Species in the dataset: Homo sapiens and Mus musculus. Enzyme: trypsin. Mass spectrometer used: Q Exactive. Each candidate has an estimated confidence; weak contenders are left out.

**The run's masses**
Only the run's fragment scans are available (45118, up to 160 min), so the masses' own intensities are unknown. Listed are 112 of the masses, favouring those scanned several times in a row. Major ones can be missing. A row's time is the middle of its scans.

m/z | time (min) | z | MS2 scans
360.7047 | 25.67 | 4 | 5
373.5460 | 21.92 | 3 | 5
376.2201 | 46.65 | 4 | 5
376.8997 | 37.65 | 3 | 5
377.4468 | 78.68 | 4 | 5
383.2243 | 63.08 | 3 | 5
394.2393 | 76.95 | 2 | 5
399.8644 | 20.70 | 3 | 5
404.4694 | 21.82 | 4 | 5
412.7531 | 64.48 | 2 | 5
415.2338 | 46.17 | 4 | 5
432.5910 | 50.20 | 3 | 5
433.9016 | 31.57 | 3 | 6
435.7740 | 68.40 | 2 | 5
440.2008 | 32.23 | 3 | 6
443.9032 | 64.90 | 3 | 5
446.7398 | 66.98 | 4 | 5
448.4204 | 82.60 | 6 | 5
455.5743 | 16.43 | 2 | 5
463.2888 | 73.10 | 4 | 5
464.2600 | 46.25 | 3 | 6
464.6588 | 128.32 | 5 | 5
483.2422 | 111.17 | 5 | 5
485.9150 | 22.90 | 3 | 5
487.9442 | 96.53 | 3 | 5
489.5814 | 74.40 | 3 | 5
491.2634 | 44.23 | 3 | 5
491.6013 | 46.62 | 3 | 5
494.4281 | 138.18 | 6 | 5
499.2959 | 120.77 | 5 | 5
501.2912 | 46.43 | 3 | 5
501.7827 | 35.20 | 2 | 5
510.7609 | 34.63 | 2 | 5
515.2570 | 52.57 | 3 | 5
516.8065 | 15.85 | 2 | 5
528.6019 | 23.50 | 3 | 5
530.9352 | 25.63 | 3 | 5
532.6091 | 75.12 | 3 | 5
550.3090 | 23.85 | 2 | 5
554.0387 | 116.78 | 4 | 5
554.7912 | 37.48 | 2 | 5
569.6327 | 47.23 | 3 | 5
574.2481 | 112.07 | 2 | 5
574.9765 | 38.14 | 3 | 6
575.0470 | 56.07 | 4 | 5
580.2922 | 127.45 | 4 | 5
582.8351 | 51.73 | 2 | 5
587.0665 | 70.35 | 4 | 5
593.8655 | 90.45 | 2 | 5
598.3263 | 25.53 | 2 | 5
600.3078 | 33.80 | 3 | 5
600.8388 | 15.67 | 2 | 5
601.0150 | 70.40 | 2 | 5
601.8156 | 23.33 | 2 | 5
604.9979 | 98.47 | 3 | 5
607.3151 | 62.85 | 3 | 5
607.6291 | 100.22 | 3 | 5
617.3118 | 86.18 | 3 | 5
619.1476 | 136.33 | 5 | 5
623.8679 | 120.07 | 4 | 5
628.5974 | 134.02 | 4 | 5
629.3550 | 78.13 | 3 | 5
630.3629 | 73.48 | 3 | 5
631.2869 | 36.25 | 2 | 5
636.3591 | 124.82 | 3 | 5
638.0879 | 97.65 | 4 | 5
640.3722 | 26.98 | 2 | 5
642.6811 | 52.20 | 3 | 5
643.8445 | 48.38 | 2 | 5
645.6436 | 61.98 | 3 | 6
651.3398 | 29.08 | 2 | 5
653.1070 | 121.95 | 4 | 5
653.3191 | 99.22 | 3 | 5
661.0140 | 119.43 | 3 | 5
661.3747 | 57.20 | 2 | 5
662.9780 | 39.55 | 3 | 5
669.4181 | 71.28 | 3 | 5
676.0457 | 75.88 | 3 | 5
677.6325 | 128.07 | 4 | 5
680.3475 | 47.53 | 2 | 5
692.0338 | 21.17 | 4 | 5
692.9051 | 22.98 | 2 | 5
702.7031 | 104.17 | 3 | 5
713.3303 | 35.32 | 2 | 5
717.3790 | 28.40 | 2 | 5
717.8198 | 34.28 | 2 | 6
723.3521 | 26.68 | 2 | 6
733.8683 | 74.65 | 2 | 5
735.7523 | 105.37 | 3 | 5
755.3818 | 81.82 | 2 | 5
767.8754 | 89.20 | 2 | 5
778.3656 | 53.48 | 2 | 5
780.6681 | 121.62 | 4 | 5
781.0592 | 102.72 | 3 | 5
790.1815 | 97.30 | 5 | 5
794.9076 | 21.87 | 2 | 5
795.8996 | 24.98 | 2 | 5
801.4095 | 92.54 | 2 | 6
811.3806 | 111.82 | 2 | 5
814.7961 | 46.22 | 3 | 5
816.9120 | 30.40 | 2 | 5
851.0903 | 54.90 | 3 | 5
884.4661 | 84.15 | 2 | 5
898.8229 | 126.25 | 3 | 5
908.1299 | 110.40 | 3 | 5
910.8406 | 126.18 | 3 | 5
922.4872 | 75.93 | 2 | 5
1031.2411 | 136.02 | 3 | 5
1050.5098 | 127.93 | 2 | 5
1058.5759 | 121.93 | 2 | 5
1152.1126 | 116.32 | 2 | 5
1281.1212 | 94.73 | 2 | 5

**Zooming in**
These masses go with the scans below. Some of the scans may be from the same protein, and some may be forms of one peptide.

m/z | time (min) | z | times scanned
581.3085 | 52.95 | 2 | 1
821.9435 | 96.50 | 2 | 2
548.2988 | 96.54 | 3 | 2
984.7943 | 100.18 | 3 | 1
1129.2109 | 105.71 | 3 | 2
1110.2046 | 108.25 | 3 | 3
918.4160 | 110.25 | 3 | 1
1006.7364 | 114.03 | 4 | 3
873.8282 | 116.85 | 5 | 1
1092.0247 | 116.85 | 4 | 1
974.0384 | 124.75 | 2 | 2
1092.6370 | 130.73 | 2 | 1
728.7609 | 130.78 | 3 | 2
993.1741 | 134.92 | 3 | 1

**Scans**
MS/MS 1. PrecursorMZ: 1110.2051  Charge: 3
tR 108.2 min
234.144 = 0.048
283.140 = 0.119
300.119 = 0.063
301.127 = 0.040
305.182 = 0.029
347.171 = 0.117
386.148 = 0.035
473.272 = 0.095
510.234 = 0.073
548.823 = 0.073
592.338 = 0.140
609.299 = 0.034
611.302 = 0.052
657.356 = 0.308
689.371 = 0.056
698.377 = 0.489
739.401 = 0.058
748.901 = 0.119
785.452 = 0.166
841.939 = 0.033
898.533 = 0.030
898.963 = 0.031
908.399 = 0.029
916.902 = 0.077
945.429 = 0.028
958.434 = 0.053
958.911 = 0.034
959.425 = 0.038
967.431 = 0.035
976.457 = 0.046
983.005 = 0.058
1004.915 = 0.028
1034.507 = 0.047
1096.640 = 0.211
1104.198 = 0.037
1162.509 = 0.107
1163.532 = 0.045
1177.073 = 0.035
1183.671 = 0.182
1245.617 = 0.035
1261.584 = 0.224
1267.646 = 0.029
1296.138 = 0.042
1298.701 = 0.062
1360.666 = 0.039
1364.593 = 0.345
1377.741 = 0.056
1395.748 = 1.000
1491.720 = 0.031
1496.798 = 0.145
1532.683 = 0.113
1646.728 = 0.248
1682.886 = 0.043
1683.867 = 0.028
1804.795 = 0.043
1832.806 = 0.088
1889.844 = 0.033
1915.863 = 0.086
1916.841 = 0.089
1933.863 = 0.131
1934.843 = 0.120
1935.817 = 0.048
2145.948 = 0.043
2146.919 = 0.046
Annotation: 234.144 = y2, 283.140 = int PAN, 300.119 = int PDS, 301.127 = int NW, 305.182 = y3, 347.171 = b3, 386.148 = int CPAN, 473.272 = y5, 510.234 = b4, 548.823 = y11(2+), 592.338 = y12(2+), 609.299 = b5, 611.302 = int PDSPTI, 657.356 = y7, 689.371 = y14-H2O(2+), 698.377 = y14(2+), 748.901 = y15(2+), 785.452 = y8, 841.939 = y16(2+), 898.533 = y9, 898.963 = y17(2+), 908.399 = b16-NH3(2+), 916.902 = b16(2+), 958.434 = b8-H2O, 958.911 = b17-NH3(2+), 959.425 = b8-NH3, 967.431 = b17(2+), 976.457 = b8, 983.005 = y19(2+), 1034.507 = y20(2+), 1096.640 = y11, 1104.198 = precursor-H2O(3+), 1162.509 = b10, 1177.073 = y23(2+), 1183.671 = y12, 1245.617 = y24(2+), 1261.584 = b11, 1296.138 = y25(2+), 1298.701 = y13, 1360.666 = y26(2+), 1364.593 = b12, 1377.741 = y14-H2O, 1395.748 = y14, 1491.720 = y28(2+), 1496.798 = y15, 1532.683 = b14, 1646.728 = b15, 1682.886 = y16, 1832.806 = b16, 1915.863 = b17-H2O, 1916.841 = b17-NH3, 1933.863 = b17, 2145.948 = b19
Leading candidate: AFQYVETHGEVCPANWTPDSPTIKPSPAASK (prob. 99%)

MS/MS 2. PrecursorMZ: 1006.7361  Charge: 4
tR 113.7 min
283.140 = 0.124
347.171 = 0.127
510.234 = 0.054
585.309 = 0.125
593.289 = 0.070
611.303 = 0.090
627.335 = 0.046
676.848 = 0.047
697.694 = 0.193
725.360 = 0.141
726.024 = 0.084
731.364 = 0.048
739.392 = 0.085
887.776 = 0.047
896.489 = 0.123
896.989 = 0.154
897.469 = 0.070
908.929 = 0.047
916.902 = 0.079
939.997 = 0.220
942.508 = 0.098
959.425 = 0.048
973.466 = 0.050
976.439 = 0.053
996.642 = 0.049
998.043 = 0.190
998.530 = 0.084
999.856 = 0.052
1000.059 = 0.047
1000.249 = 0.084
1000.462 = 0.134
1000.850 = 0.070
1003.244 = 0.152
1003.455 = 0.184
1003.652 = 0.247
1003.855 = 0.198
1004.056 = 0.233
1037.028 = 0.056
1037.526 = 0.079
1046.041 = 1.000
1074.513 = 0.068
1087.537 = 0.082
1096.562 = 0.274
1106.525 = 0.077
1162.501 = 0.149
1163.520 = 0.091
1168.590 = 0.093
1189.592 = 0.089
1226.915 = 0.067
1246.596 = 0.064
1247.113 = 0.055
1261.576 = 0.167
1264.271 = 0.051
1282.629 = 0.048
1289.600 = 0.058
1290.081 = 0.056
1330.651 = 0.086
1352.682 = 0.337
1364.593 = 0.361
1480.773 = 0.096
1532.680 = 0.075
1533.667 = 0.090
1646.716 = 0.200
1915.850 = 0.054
Relative to scan 1, the neutral mass is about 695.32 Da heavier. Shared peaks include that scan's b4, b8, b10, b11, b12, b14, b15 and b16(2+). Moved by the same mass, divided by the ion's charge: scan 1's y5 to 1168.590 (y10 here), y7 to 1352.682 (y12 here), y8 to 1480.773 (y13 here), y11(2+) to 896.489 (y16(2+) here), y12(2+) to 939.997 (y17(2+) here).
Annotation: 283.140 = int PAN, 347.171 = b3, 510.234 = b4, 585.309 = y4, 611.303 = int PDSPTI, 676.848 = y12(2+), 697.694 = y19(3+), 896.489 = y16(2+), 896.989 = y16(2+) isotope, 916.902 = b16(2+), 939.997 = y17(2+), 959.425 = b8-NH3, 976.439 = b8, 1037.028 = y19-H2O(2+), 1037.526 = y19-NH3(2+), 1046.041 = y19(2+), 1096.562 = y20(2+), 1162.501 = b10, 1168.590 = y10, 1189.592 = y21(2+), 1261.576 = b11, 1330.651 = y24(2+), 1352.682 = y12, 1364.593 = b12, 1480.773 = y13, 1532.680 = b14, 1646.716 = b15, 1915.850 = b17-H2O
Leading candidate: AFQYVETHGEVCPANWTPDSPTIKPSPAASKEYFQK (prob. 90%)

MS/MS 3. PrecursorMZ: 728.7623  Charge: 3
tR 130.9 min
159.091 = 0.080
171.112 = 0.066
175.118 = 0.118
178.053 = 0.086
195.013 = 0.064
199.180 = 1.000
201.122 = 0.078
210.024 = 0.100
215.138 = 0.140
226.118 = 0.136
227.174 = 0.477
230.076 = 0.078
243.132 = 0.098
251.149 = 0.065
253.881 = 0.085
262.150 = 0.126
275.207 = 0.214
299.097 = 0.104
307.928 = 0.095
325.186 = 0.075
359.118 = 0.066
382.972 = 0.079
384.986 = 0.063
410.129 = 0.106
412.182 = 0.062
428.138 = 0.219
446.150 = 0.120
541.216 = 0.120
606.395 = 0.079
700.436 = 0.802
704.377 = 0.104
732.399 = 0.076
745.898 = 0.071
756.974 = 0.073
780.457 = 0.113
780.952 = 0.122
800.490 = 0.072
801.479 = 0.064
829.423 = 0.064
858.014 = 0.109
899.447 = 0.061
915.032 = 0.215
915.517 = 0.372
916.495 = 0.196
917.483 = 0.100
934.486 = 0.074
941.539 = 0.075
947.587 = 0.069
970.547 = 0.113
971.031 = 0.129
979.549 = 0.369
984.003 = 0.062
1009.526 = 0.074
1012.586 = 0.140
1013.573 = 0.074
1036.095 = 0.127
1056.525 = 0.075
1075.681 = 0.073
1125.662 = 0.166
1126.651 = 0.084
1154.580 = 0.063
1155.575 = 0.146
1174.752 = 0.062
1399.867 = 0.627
Annotation: 199.180 = a2, 201.122 = int SI, 215.138 = int LE-CO, 226.118 = int PQ, 227.174 = b2, 230.076 = int DN, 243.132 = int LE, 275.207 = y2, 325.186 = int PQV, 359.118 = int EDN, 446.150 = int EDNS, 606.395 = y5, 700.436 = y12(2+), 756.974 = y13(2+), 800.490 = y14(2+), 915.032 = y16(2+), 947.587 = y8, 970.547 = y17-H2O(2+), 971.031 = y17-NH3(2+), 979.549 = y17(2+), 1036.095 = y18(2+), 1075.681 = y9, 1174.752 = y10, 1399.867 = y12
Leading candidate: ILEDNSIPQVKDIIFAIKK (prob. 99%)

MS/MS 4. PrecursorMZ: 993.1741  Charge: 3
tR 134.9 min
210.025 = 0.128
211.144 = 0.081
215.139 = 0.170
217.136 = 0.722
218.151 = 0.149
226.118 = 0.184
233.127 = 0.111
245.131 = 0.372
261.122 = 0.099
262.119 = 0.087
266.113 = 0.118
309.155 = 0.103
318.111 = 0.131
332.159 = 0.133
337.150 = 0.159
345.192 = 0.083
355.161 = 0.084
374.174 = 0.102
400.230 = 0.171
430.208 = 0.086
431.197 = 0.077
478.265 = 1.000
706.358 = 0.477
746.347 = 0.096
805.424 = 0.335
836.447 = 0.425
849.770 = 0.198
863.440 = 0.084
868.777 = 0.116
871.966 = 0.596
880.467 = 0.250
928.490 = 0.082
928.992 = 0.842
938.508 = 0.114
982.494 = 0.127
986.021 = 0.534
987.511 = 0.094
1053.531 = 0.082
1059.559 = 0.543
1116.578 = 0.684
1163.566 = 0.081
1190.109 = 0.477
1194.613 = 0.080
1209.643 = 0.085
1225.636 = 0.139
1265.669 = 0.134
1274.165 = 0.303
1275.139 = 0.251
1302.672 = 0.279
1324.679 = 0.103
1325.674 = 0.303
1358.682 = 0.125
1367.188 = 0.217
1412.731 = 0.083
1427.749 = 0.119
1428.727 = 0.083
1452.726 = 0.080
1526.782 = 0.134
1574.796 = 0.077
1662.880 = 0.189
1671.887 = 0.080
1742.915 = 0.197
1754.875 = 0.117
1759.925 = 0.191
Annotation: 217.136 = a2, 218.151 = y2, 226.118 = int GPA, 233.127 = int PY-CO, 245.131 = b2, 261.122 = int PY, 262.119 = int FN, 318.111 = int MEG, 332.159 = int PYA, 355.161 = int EGPA, 374.174 = b3, 430.208 = int PAFN, 431.197 = b4, 478.265 = y4, 706.358 = y6, 746.347 = b7, 805.424 = y7, 836.447 = y16(2+), 868.777 = y25(3+), 871.966 = y17(2+), 986.021 = y19(2+), 1059.559 = y20(2+), 1116.578 = y21(2+), 1190.109 = y22(2+), 1225.636 = y23(2+), 1274.165 = y24(2+), 1302.672 = y25(2+), 1358.682 = y26-NH3(2+), 1367.188 = y26(2+), 1671.887 = y16, 1742.915 = y17
Leading candidate: IMEGPAFNFLDAPAVRVTGADVPMPYAK (prob. 99%)

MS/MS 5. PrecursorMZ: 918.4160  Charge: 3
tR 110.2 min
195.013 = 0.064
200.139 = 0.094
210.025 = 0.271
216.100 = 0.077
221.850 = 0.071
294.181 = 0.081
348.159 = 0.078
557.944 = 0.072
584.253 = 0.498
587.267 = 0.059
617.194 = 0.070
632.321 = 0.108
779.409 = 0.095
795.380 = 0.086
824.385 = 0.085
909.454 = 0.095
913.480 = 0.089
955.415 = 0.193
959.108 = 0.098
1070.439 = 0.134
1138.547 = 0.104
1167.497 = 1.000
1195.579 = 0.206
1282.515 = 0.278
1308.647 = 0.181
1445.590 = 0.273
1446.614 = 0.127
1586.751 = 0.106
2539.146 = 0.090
Annotation: 200.139 = b2, 294.181 = y2, 584.253 = y10(2+), 795.380 = y7, 955.415 = y8, 1070.439 = y9, 1138.547 = b11, 1167.497 = y10, 1195.579 = b12, 1282.515 = y11, 1308.647 = b13, 1445.590 = y12, 1586.751 = b15
Leading candidate: AKPEGALQNNDGLYDPDC(cam)DESGLFK (prob. 90%)

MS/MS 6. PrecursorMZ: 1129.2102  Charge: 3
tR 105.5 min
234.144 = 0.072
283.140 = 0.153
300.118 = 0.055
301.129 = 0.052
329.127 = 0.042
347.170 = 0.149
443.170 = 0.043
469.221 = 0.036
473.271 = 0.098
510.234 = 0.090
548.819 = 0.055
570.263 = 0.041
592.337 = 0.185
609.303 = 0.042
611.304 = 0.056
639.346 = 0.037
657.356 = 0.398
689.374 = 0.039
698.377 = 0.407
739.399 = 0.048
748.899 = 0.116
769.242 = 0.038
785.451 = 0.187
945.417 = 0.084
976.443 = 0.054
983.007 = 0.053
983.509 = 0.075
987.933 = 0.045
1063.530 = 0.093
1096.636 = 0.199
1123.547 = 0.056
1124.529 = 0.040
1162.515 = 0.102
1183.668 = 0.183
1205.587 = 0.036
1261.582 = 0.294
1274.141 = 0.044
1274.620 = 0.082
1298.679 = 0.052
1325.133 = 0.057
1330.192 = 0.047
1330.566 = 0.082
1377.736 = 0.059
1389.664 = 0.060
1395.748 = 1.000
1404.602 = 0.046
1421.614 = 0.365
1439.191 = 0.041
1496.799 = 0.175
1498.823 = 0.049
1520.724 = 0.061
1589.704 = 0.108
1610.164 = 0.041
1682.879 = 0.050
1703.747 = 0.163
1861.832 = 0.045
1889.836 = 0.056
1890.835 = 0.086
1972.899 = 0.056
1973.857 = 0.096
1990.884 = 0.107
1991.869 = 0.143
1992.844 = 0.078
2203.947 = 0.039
Compared with scan 1, the neutral mass is about 57.02 Da heavier. The peaks in common include that scan's y12, y12(2+), y14, y14(2+), y15, y15(2+), y16 and y19(2+). Shifted by that mass, divided by the ion's charge: scan 1's b12 to 1421.614, b14 to 1589.704, b15 to 1703.747, b16 to 1889.836, b16(2+) to 945.417.
Annotation: 234.144 = y2, 283.140 = int PAN, 300.118 = int PDS, 301.129 = int NW, 329.127 = int C(cam)PA, 347.170 = b3, 443.170 = int C(cam)PAN, 469.221 = int PANW, 473.271 = y5, 510.234 = b4, 548.819 = y11(2+), 570.263 = int PANWT, 592.337 = y12(2+), 609.303 = b5, 611.304 = int PDSPTI, 639.346 = y7-H2O, 657.356 = y7, 689.374 = y14-H2O(2+), 698.377 = y14(2+), 748.899 = y15(2+), 785.451 = y8, 945.417 = b16(2+), 976.443 = b8, 983.007 = y19(2+), 983.509 = y19(2+) isotope, 1096.636 = y11, 1162.515 = b10, 1183.668 = y12, 1205.587 = y23(2+), 1261.582 = b11, 1377.736 = y14-H2O, 1395.748 = y14, 1421.614 = b12, 1496.799 = y15, 1589.704 = b14, 1682.879 = y16, 1703.747 = b15, 1861.832 = a16, 1889.836 = b16, 1890.835 = b16 isotope, 1973.857 = b17-NH3, 1990.884 = b17
Leading candidate: AFQYVETHGEVC(cam)PANWTPDSPTIKPSPAASK (prob. 99%)

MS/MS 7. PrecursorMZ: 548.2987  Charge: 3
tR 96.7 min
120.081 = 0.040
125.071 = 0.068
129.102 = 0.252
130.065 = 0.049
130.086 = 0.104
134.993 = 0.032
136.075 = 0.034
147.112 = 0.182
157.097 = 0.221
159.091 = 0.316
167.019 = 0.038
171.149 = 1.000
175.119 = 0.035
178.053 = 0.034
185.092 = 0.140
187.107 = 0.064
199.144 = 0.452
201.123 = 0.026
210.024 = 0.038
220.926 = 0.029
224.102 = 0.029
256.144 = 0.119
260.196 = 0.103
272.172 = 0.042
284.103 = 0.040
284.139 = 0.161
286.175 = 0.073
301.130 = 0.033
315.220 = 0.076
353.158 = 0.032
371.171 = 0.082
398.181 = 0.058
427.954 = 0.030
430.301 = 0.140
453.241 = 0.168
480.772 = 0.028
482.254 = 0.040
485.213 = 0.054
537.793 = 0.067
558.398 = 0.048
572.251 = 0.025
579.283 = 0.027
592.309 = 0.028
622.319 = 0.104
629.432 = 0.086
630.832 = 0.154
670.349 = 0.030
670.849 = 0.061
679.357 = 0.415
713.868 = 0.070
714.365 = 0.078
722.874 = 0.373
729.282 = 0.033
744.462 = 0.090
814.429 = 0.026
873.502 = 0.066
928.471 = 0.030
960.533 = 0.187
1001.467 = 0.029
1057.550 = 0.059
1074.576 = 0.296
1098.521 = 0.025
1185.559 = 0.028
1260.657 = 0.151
Annotation: 129.102 = y1-H2O, 130.086 = y1-NH3, 147.112 = y1, 157.097 = int SP-CO, 159.091 = immonium W, 171.149 = a2, 185.092 = int SP, 187.107 = int VS, 199.144 = b2, 256.144 = int PW-CO, 260.196 = y2, 284.139 = int PW, 286.175 = b3, 301.130 = int WN, 315.220 = y6(2+), 353.158 = int SPW-H2O, 371.171 = int SPW, 398.181 = int PWN, 430.301 = y4, 453.241 = y12(3+), 480.772 = y9(2+), 482.254 = y13(3+), 485.213 = int SPWN, 537.793 = y10(2+), 558.398 = y5, 622.319 = y11-NH3(2+), 629.432 = y6, 630.832 = y11(2+), 670.349 = y12-H2O(2+), 670.849 = y12-NH3(2+), 679.357 = y12(2+), 713.868 = y13-H2O(2+), 714.365 = y13-NH3(2+), 722.874 = y13(2+), 729.282 = int PWNSED, 744.462 = y7, 873.502 = y8, 960.533 = y9, 1057.550 = y10-NH3, 1074.576 = y10, 1260.657 = y11
Leading candidate: VVSPWNSEDAKGLIK (prob. 99%)

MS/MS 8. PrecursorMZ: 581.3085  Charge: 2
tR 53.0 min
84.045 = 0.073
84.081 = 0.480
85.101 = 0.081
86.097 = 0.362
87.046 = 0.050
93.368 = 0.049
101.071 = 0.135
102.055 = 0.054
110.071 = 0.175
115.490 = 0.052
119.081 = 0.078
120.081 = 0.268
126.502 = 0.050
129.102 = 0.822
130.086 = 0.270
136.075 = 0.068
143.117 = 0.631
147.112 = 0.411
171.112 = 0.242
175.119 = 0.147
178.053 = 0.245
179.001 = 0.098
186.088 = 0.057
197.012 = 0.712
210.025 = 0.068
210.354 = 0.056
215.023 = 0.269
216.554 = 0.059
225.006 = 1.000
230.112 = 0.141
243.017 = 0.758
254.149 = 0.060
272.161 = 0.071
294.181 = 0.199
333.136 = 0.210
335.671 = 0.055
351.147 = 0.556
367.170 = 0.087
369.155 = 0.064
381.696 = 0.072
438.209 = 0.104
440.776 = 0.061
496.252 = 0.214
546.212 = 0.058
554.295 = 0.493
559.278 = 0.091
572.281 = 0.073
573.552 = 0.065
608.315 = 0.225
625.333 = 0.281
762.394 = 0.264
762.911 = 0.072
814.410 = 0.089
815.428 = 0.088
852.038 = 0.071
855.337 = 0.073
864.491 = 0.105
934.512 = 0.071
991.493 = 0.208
Annotation: 84.045 = immonium Q-NH3, 84.081 = immonium K-NH3, 101.071 = immonium Q, 110.071 = immonium H, 120.081 = immonium F, 129.102 = y1-H2O, 130.086 = y1-NH3, 136.075 = immonium Y, 143.117 = a2, 147.112 = y1, 171.112 = b2, 254.149 = b3-H2O, 272.161 = b3, 294.181 = y2, 367.170 = int TQH, 381.696 = y6(2+), 438.209 = int TQHA, 496.252 = y8(2+), 554.295 = y4, 608.315 = b6, 625.333 = y5, 762.394 = y6, 991.493 = y8
Leading candidate: AVTQHAPYFK (prob. 99%)

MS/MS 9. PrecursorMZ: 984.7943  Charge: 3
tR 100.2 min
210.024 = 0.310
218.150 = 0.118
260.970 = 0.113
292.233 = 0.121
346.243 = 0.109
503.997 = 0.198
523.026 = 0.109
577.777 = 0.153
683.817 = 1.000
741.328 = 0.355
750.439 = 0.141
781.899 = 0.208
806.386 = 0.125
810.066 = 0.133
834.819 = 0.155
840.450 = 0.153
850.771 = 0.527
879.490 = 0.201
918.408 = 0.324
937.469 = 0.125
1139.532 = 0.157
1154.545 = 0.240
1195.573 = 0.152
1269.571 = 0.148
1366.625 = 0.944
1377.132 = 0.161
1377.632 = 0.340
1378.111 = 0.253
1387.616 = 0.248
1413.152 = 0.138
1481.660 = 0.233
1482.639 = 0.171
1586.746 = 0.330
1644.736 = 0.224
Relative to scan 5, this peptide measures about 199.13 Da heavier. Recurring here: that scan's b12 and b15. Shifted by that mass, divided by the ion's charge: that scan's y8 to 1154.545 (y10 here), y9 to 1269.571 (y11 here), y10 to 1366.625 (y12 here), y10(2+) to 683.817 (y12(2+) here), y11 to 1481.660 (y13 here).
Annotation: 218.150 = y2, 346.243 = y3, 577.777 = y10(2+), 683.817 = y12(2+), 741.328 = y13(2+), 750.439 = y7, 879.490 = y8, 918.408 = y25(3+), 1154.545 = y10, 1195.573 = b12, 1269.571 = y11, 1366.625 = y12, 1377.132 = y25(2+), 1377.632 = y25(2+) isotope, 1481.660 = y13, 1586.746 = b15, 1644.736 = y14
Leading candidate: AKPEGALQNNDGLYDPDC(cam)DESGLFKAK (prob. 90%)

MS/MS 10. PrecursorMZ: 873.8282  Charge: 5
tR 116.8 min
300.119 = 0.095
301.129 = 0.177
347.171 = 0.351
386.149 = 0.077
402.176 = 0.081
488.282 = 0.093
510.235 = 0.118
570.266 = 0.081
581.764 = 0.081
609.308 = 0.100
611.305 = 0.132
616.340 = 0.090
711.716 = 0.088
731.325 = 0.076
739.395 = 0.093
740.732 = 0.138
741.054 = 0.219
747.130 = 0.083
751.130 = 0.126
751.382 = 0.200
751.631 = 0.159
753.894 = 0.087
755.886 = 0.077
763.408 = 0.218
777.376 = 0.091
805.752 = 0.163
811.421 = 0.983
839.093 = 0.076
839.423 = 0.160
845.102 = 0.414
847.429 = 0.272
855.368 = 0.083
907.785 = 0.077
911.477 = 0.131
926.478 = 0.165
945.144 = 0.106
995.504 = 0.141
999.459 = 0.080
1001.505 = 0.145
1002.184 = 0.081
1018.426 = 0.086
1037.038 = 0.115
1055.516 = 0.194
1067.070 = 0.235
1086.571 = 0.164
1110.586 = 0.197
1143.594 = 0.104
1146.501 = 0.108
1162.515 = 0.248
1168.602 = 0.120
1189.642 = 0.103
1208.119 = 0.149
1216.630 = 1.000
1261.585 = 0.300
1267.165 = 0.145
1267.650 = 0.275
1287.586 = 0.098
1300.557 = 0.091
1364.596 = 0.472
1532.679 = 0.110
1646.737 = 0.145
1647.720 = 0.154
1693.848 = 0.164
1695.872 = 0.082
Compared with scan 2, the neutral mass is about 341.19 Da heavier. Shared peaks include scan 2's b3, b4, b10, b11, b12, b14 and b15. Shifted by that mass, divided by the ion's charge: that scan's y4 to 926.478 (y7 here), y12 to 1693.848 (y15 here), y12(2+) to 847.429 (y15(2+) here), y16(2+) to 1067.070 (y19(2+) here), y17(2+) to 1110.586 (y20(2+) here).
Annotation: 300.119 = int PDS, 301.129 = int NW, 347.171 = b3, 386.149 = int CPAN, 402.176 = int NWT, 488.282 = y4, 510.235 = b4, 570.266 = int PANWT, 581.764 = b10(2+), 609.308 = b5, 611.305 = int PDSPTI, 616.340 = y5, 711.716 = y19(3+), 731.325 = b13(2+), 740.732 = y20(3+), 763.408 = y6, 811.421 = y22(3+), 845.102 = y23(3+), 847.429 = y15(2+), 911.477 = y16(2+), 926.478 = y7, 945.144 = y25(3+), 1055.516 = y8, 1067.070 = y19(2+), 1110.586 = y20(2+), 1162.515 = b10, 1208.119 = y22-NH3(2+), 1216.630 = y22(2+), 1261.585 = b11, 1364.596 = b12, 1532.679 = b14, 1646.737 = b15, 1693.848 = y15
Leading candidate: AFQYVETHGEVCPANWTPDSPTIKPSPAASKEYFQKVNQ (prob. 99%)

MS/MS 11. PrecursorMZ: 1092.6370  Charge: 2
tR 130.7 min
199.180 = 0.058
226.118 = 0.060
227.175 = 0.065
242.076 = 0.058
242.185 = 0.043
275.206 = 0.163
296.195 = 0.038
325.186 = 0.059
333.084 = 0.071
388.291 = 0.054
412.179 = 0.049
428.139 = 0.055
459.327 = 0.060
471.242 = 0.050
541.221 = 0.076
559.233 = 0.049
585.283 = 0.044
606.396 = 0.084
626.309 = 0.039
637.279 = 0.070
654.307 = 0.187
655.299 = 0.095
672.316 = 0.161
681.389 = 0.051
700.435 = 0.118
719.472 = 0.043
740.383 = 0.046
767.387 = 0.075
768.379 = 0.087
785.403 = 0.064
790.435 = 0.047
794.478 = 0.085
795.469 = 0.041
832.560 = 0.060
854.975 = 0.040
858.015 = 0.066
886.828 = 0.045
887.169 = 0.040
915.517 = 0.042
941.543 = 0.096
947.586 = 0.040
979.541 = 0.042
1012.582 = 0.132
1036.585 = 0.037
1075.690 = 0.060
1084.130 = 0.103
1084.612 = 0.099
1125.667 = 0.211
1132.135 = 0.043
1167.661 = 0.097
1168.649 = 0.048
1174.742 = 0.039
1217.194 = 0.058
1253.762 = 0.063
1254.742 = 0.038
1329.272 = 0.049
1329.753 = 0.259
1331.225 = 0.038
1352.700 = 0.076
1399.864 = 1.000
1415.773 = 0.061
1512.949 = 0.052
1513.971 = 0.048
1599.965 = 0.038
Same neutral mass as scan 3, at another charge and at about the same time. The peaks in common include scan 3's y2, y5, y8, y9, y10, y12, y12(2+) and y17(2+).
Annotation: 199.180 = a2, 226.118 = int PQ, 227.175 = b2, 242.185 = int IK, 275.206 = y2, 325.186 = int PQV, 388.291 = y3, 459.327 = y4, 471.242 = b4, 585.283 = b5, 606.396 = y5, 654.307 = b6-H2O, 655.299 = b6-NH3, 672.316 = b6, 681.389 = int PQVKDI, 700.435 = y12(2+), 719.472 = y6, 767.387 = b7-H2O, 768.379 = b7-NH3, 785.403 = b7, 832.560 = y7, 947.586 = y8, 979.541 = y17(2+), 1075.690 = y9, 1084.130 = precursor-NH3(2+), 1174.742 = y10, 1352.700 = b12, 1399.864 = y12, 1512.949 = y13, 1599.965 = y14
Leading candidate: ILEDNSIPQVKDIIFAIKK (prob. 99%)

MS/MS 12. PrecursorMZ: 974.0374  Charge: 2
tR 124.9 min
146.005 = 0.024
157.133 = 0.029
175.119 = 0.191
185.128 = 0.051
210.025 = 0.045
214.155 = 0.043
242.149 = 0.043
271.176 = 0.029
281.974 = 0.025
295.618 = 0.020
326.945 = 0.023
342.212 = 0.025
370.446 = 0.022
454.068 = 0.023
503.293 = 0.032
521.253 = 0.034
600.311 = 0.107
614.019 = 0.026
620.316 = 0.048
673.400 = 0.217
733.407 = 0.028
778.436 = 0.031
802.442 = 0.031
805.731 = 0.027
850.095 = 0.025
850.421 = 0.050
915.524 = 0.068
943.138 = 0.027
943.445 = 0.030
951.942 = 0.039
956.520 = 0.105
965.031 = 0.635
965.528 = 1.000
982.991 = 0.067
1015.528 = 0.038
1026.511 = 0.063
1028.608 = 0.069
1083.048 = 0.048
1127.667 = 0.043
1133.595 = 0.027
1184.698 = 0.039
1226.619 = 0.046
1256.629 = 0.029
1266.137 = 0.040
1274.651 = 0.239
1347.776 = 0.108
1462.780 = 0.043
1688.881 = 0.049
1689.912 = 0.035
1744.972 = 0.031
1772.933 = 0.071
Annotation: 157.133 = int LA-CO, 175.119 = y1, 185.128 = int LA, 214.155 = a2, 242.149 = b2, 271.176 = y2-NH3, 342.212 = y3-NH3, 600.311 = b5, 673.400 = y7, 802.442 = y8, 915.524 = y9, 965.031 = precursor-H2O(2+), 965.528 = precursor-NH3(2+), 1015.528 = b9-NH3, 1028.608 = y10, 1127.667 = y11, 1184.698 = y12, 1274.651 = b11, 1347.776 = y13, 1462.780 = y14, 1688.881 = y16-NH3, 1772.933 = b17
Leading candidate: QISRDYGVLLEGSGLALR (prob. 99%)

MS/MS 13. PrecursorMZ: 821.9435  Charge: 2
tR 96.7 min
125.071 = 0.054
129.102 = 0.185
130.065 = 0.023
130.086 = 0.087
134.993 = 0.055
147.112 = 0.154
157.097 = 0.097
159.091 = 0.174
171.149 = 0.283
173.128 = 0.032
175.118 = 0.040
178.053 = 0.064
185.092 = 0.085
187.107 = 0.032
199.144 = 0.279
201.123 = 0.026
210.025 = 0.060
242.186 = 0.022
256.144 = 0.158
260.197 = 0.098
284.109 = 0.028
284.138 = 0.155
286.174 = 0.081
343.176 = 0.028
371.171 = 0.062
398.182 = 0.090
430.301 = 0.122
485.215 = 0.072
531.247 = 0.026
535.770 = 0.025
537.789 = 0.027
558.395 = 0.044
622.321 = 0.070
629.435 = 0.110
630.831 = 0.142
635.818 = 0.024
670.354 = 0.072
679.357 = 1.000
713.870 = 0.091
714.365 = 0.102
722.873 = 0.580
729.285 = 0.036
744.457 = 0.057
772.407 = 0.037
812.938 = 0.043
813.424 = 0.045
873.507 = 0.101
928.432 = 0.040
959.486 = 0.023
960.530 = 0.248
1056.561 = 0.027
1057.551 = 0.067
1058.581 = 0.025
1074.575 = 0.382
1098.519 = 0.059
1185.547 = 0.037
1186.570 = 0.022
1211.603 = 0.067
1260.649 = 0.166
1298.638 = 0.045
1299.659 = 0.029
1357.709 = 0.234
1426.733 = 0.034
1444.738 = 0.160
Same neutral mass as scan 7, in a different charge state and at about the same time. Recurring here: that scan's y8, y9, y10, y10(2+), y11, y11(2+), y12(2+) and y13(2+).
Annotation: 129.102 = y1-H2O, 130.086 = y1-NH3, 147.112 = y1, 157.097 = int SP-CO, 159.091 = immonium W, 171.149 = a2, 185.092 = int SP, 187.107 = int VS, 199.144 = b2, 242.186 = y2-H2O, 256.144 = int PW-CO, 260.197 = y2, 284.138 = int PW, 286.174 = b3, 371.171 = int SPW, 398.182 = int PWN, 430.301 = y4, 485.215 = int SPWN, 537.789 = y10(2+), 558.395 = y5, 622.321 = y11-NH3(2+), 629.435 = y6, 630.831 = y11(2+), 670.354 = y12-H2O(2+), 679.357 = y12(2+), 713.870 = y13-H2O(2+), 714.365 = y13-NH3(2+), 722.873 = y13(2+), 729.285 = int PWNSED, 744.457 = y7, 772.407 = y14(2+), 812.938 = precursor-H2O(2+), 813.424 = precursor-NH3(2+), 873.507 = y8, 960.530 = y9, 1056.561 = y10-H2O, 1057.551 = y10-NH3, 1074.575 = y10, 1260.649 = y11, 1357.709 = y12, 1426.733 = y13-H2O, 1444.738 = y13
Leading candidate: VVSPWNSEDAKGLIK (prob. 99%)

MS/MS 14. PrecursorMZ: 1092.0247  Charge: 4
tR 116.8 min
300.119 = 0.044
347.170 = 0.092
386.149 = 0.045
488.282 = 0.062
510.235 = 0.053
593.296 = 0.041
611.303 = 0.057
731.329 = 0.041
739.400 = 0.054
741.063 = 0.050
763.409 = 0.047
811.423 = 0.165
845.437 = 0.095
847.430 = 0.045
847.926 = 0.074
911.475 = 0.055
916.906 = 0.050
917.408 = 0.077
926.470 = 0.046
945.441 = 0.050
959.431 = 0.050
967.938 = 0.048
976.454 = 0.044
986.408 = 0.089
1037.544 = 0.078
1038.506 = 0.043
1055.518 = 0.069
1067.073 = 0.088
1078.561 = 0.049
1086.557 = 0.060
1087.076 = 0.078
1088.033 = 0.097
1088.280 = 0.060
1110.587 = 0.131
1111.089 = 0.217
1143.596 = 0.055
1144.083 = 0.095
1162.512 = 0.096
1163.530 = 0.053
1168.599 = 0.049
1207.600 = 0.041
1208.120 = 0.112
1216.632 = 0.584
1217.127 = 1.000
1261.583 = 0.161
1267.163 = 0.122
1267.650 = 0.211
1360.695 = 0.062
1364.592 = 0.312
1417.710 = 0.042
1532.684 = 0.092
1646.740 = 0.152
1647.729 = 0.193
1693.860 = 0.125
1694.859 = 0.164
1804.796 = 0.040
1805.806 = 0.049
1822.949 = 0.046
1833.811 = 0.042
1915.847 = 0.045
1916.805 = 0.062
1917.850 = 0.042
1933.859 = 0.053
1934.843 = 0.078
Same neutral mass as scan 10, in a different charge state and at about the same time. The peaks in common include that scan's y8, y15, y15(2+), y16(2+), y19(2+), y20(2+), y22(2+) and y22(3+).
Annotation: 300.119 = int PDS, 347.170 = b3, 386.149 = int CPAN, 488.282 = y4, 510.235 = b4, 611.303 = int PDSPTI, 731.329 = b13(2+), 763.409 = y6, 811.423 = y22(3+), 847.430 = y15(2+), 847.926 = y15(2+) isotope, 911.475 = y16(2+), 916.906 = b16(2+), 917.408 = b16(2+) isotope, 926.470 = y7, 959.431 = b8-NH3, 976.454 = b8, 1055.518 = y8, 1067.073 = y19(2+), 1110.587 = y20(2+), 1111.089 = y20(2+) isotope, 1162.512 = b10, 1208.120 = y22-NH3(2+), 1216.632 = y22(2+), 1217.127 = y22(2+) isotope, 1261.583 = b11, 1267.163 = y23(2+), 1364.592 = b12, 1532.684 = b14, 1646.740 = b15, 1647.729 = b15 isotope, 1693.860 = y15, 1694.859 = y15 isotope, 1915.847 = b17-H2O, 1916.805 = b17-NH3, 1933.859 = b17
Leading candidate: AFQYVETHGEVCPANWTPDSPTIKPSPAASKEYFQKVNQ (prob. 99%)

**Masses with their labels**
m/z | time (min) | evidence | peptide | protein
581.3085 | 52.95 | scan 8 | AVTQHAPYFK | PRDX3
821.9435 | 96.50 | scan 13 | VVSPWNSEDAKGLIK | PDHB
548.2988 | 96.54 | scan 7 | VVSPWNSEDAKGLIK | PDHB
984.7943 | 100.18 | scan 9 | AKPEGALQNNDGLYDPDC(cam)DESGLFKAK | EPCAM
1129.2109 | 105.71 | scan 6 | AFQYVETHGEVC(cam)PANWTPDSPTIKPSPAASK | PRDX3
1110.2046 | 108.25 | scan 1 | AFQYVETHGEVCPANWTPDSPTIKPSPAASK | PRDX3
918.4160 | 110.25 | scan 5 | AKPEGALQNNDGLYDPDC(cam)DESGLFK | EPCAM
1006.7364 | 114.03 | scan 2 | AFQYVETHGEVCPANWTPDSPTIKPSPAASKEYFQK | PRDX3
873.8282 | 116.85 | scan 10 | AFQYVETHGEVCPANWTPDSPTIKPSPAASKEYFQKVNQ | PRDX3
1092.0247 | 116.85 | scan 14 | AFQYVETHGEVCPANWTPDSPTIKPSPAASKEYFQKVNQ | PRDX3
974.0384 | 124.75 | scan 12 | QISRDYGVLLEGSGLALR | PRDX3
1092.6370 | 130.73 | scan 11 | ILEDNSIPQVKDIIFAIKK | PDHB
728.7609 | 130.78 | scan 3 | ILEDNSIPQVKDIIFAIKK | PDHB
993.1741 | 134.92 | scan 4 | IMEGPAFNFLDAPAVRVTGADVPMPYAK | PDHB

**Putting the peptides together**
- Scans 1, 2, 6, 8, 10, 12 and 14: 5 peptides of Thioredoxin-dependent peroxide reductase, mitochondrial (PRDX3, P30048). These scans cover residues 64-73, 167-184 and 218-256 of its 256 residues.
- Scans 3, 4, 7, 11 and 13: 3 peptides of Pyruvate dehydrogenase E1 component subunit beta, mitochondrial (PDHB, P11177). These scans cover residues 174-188 and 309-355 of its 359 residues.
- Scans 5 and 9: 2 peptides of Epithelial cell adhesion molecule (EPCAM, P16422). These scans cover residues 82-108 of its 314 residues.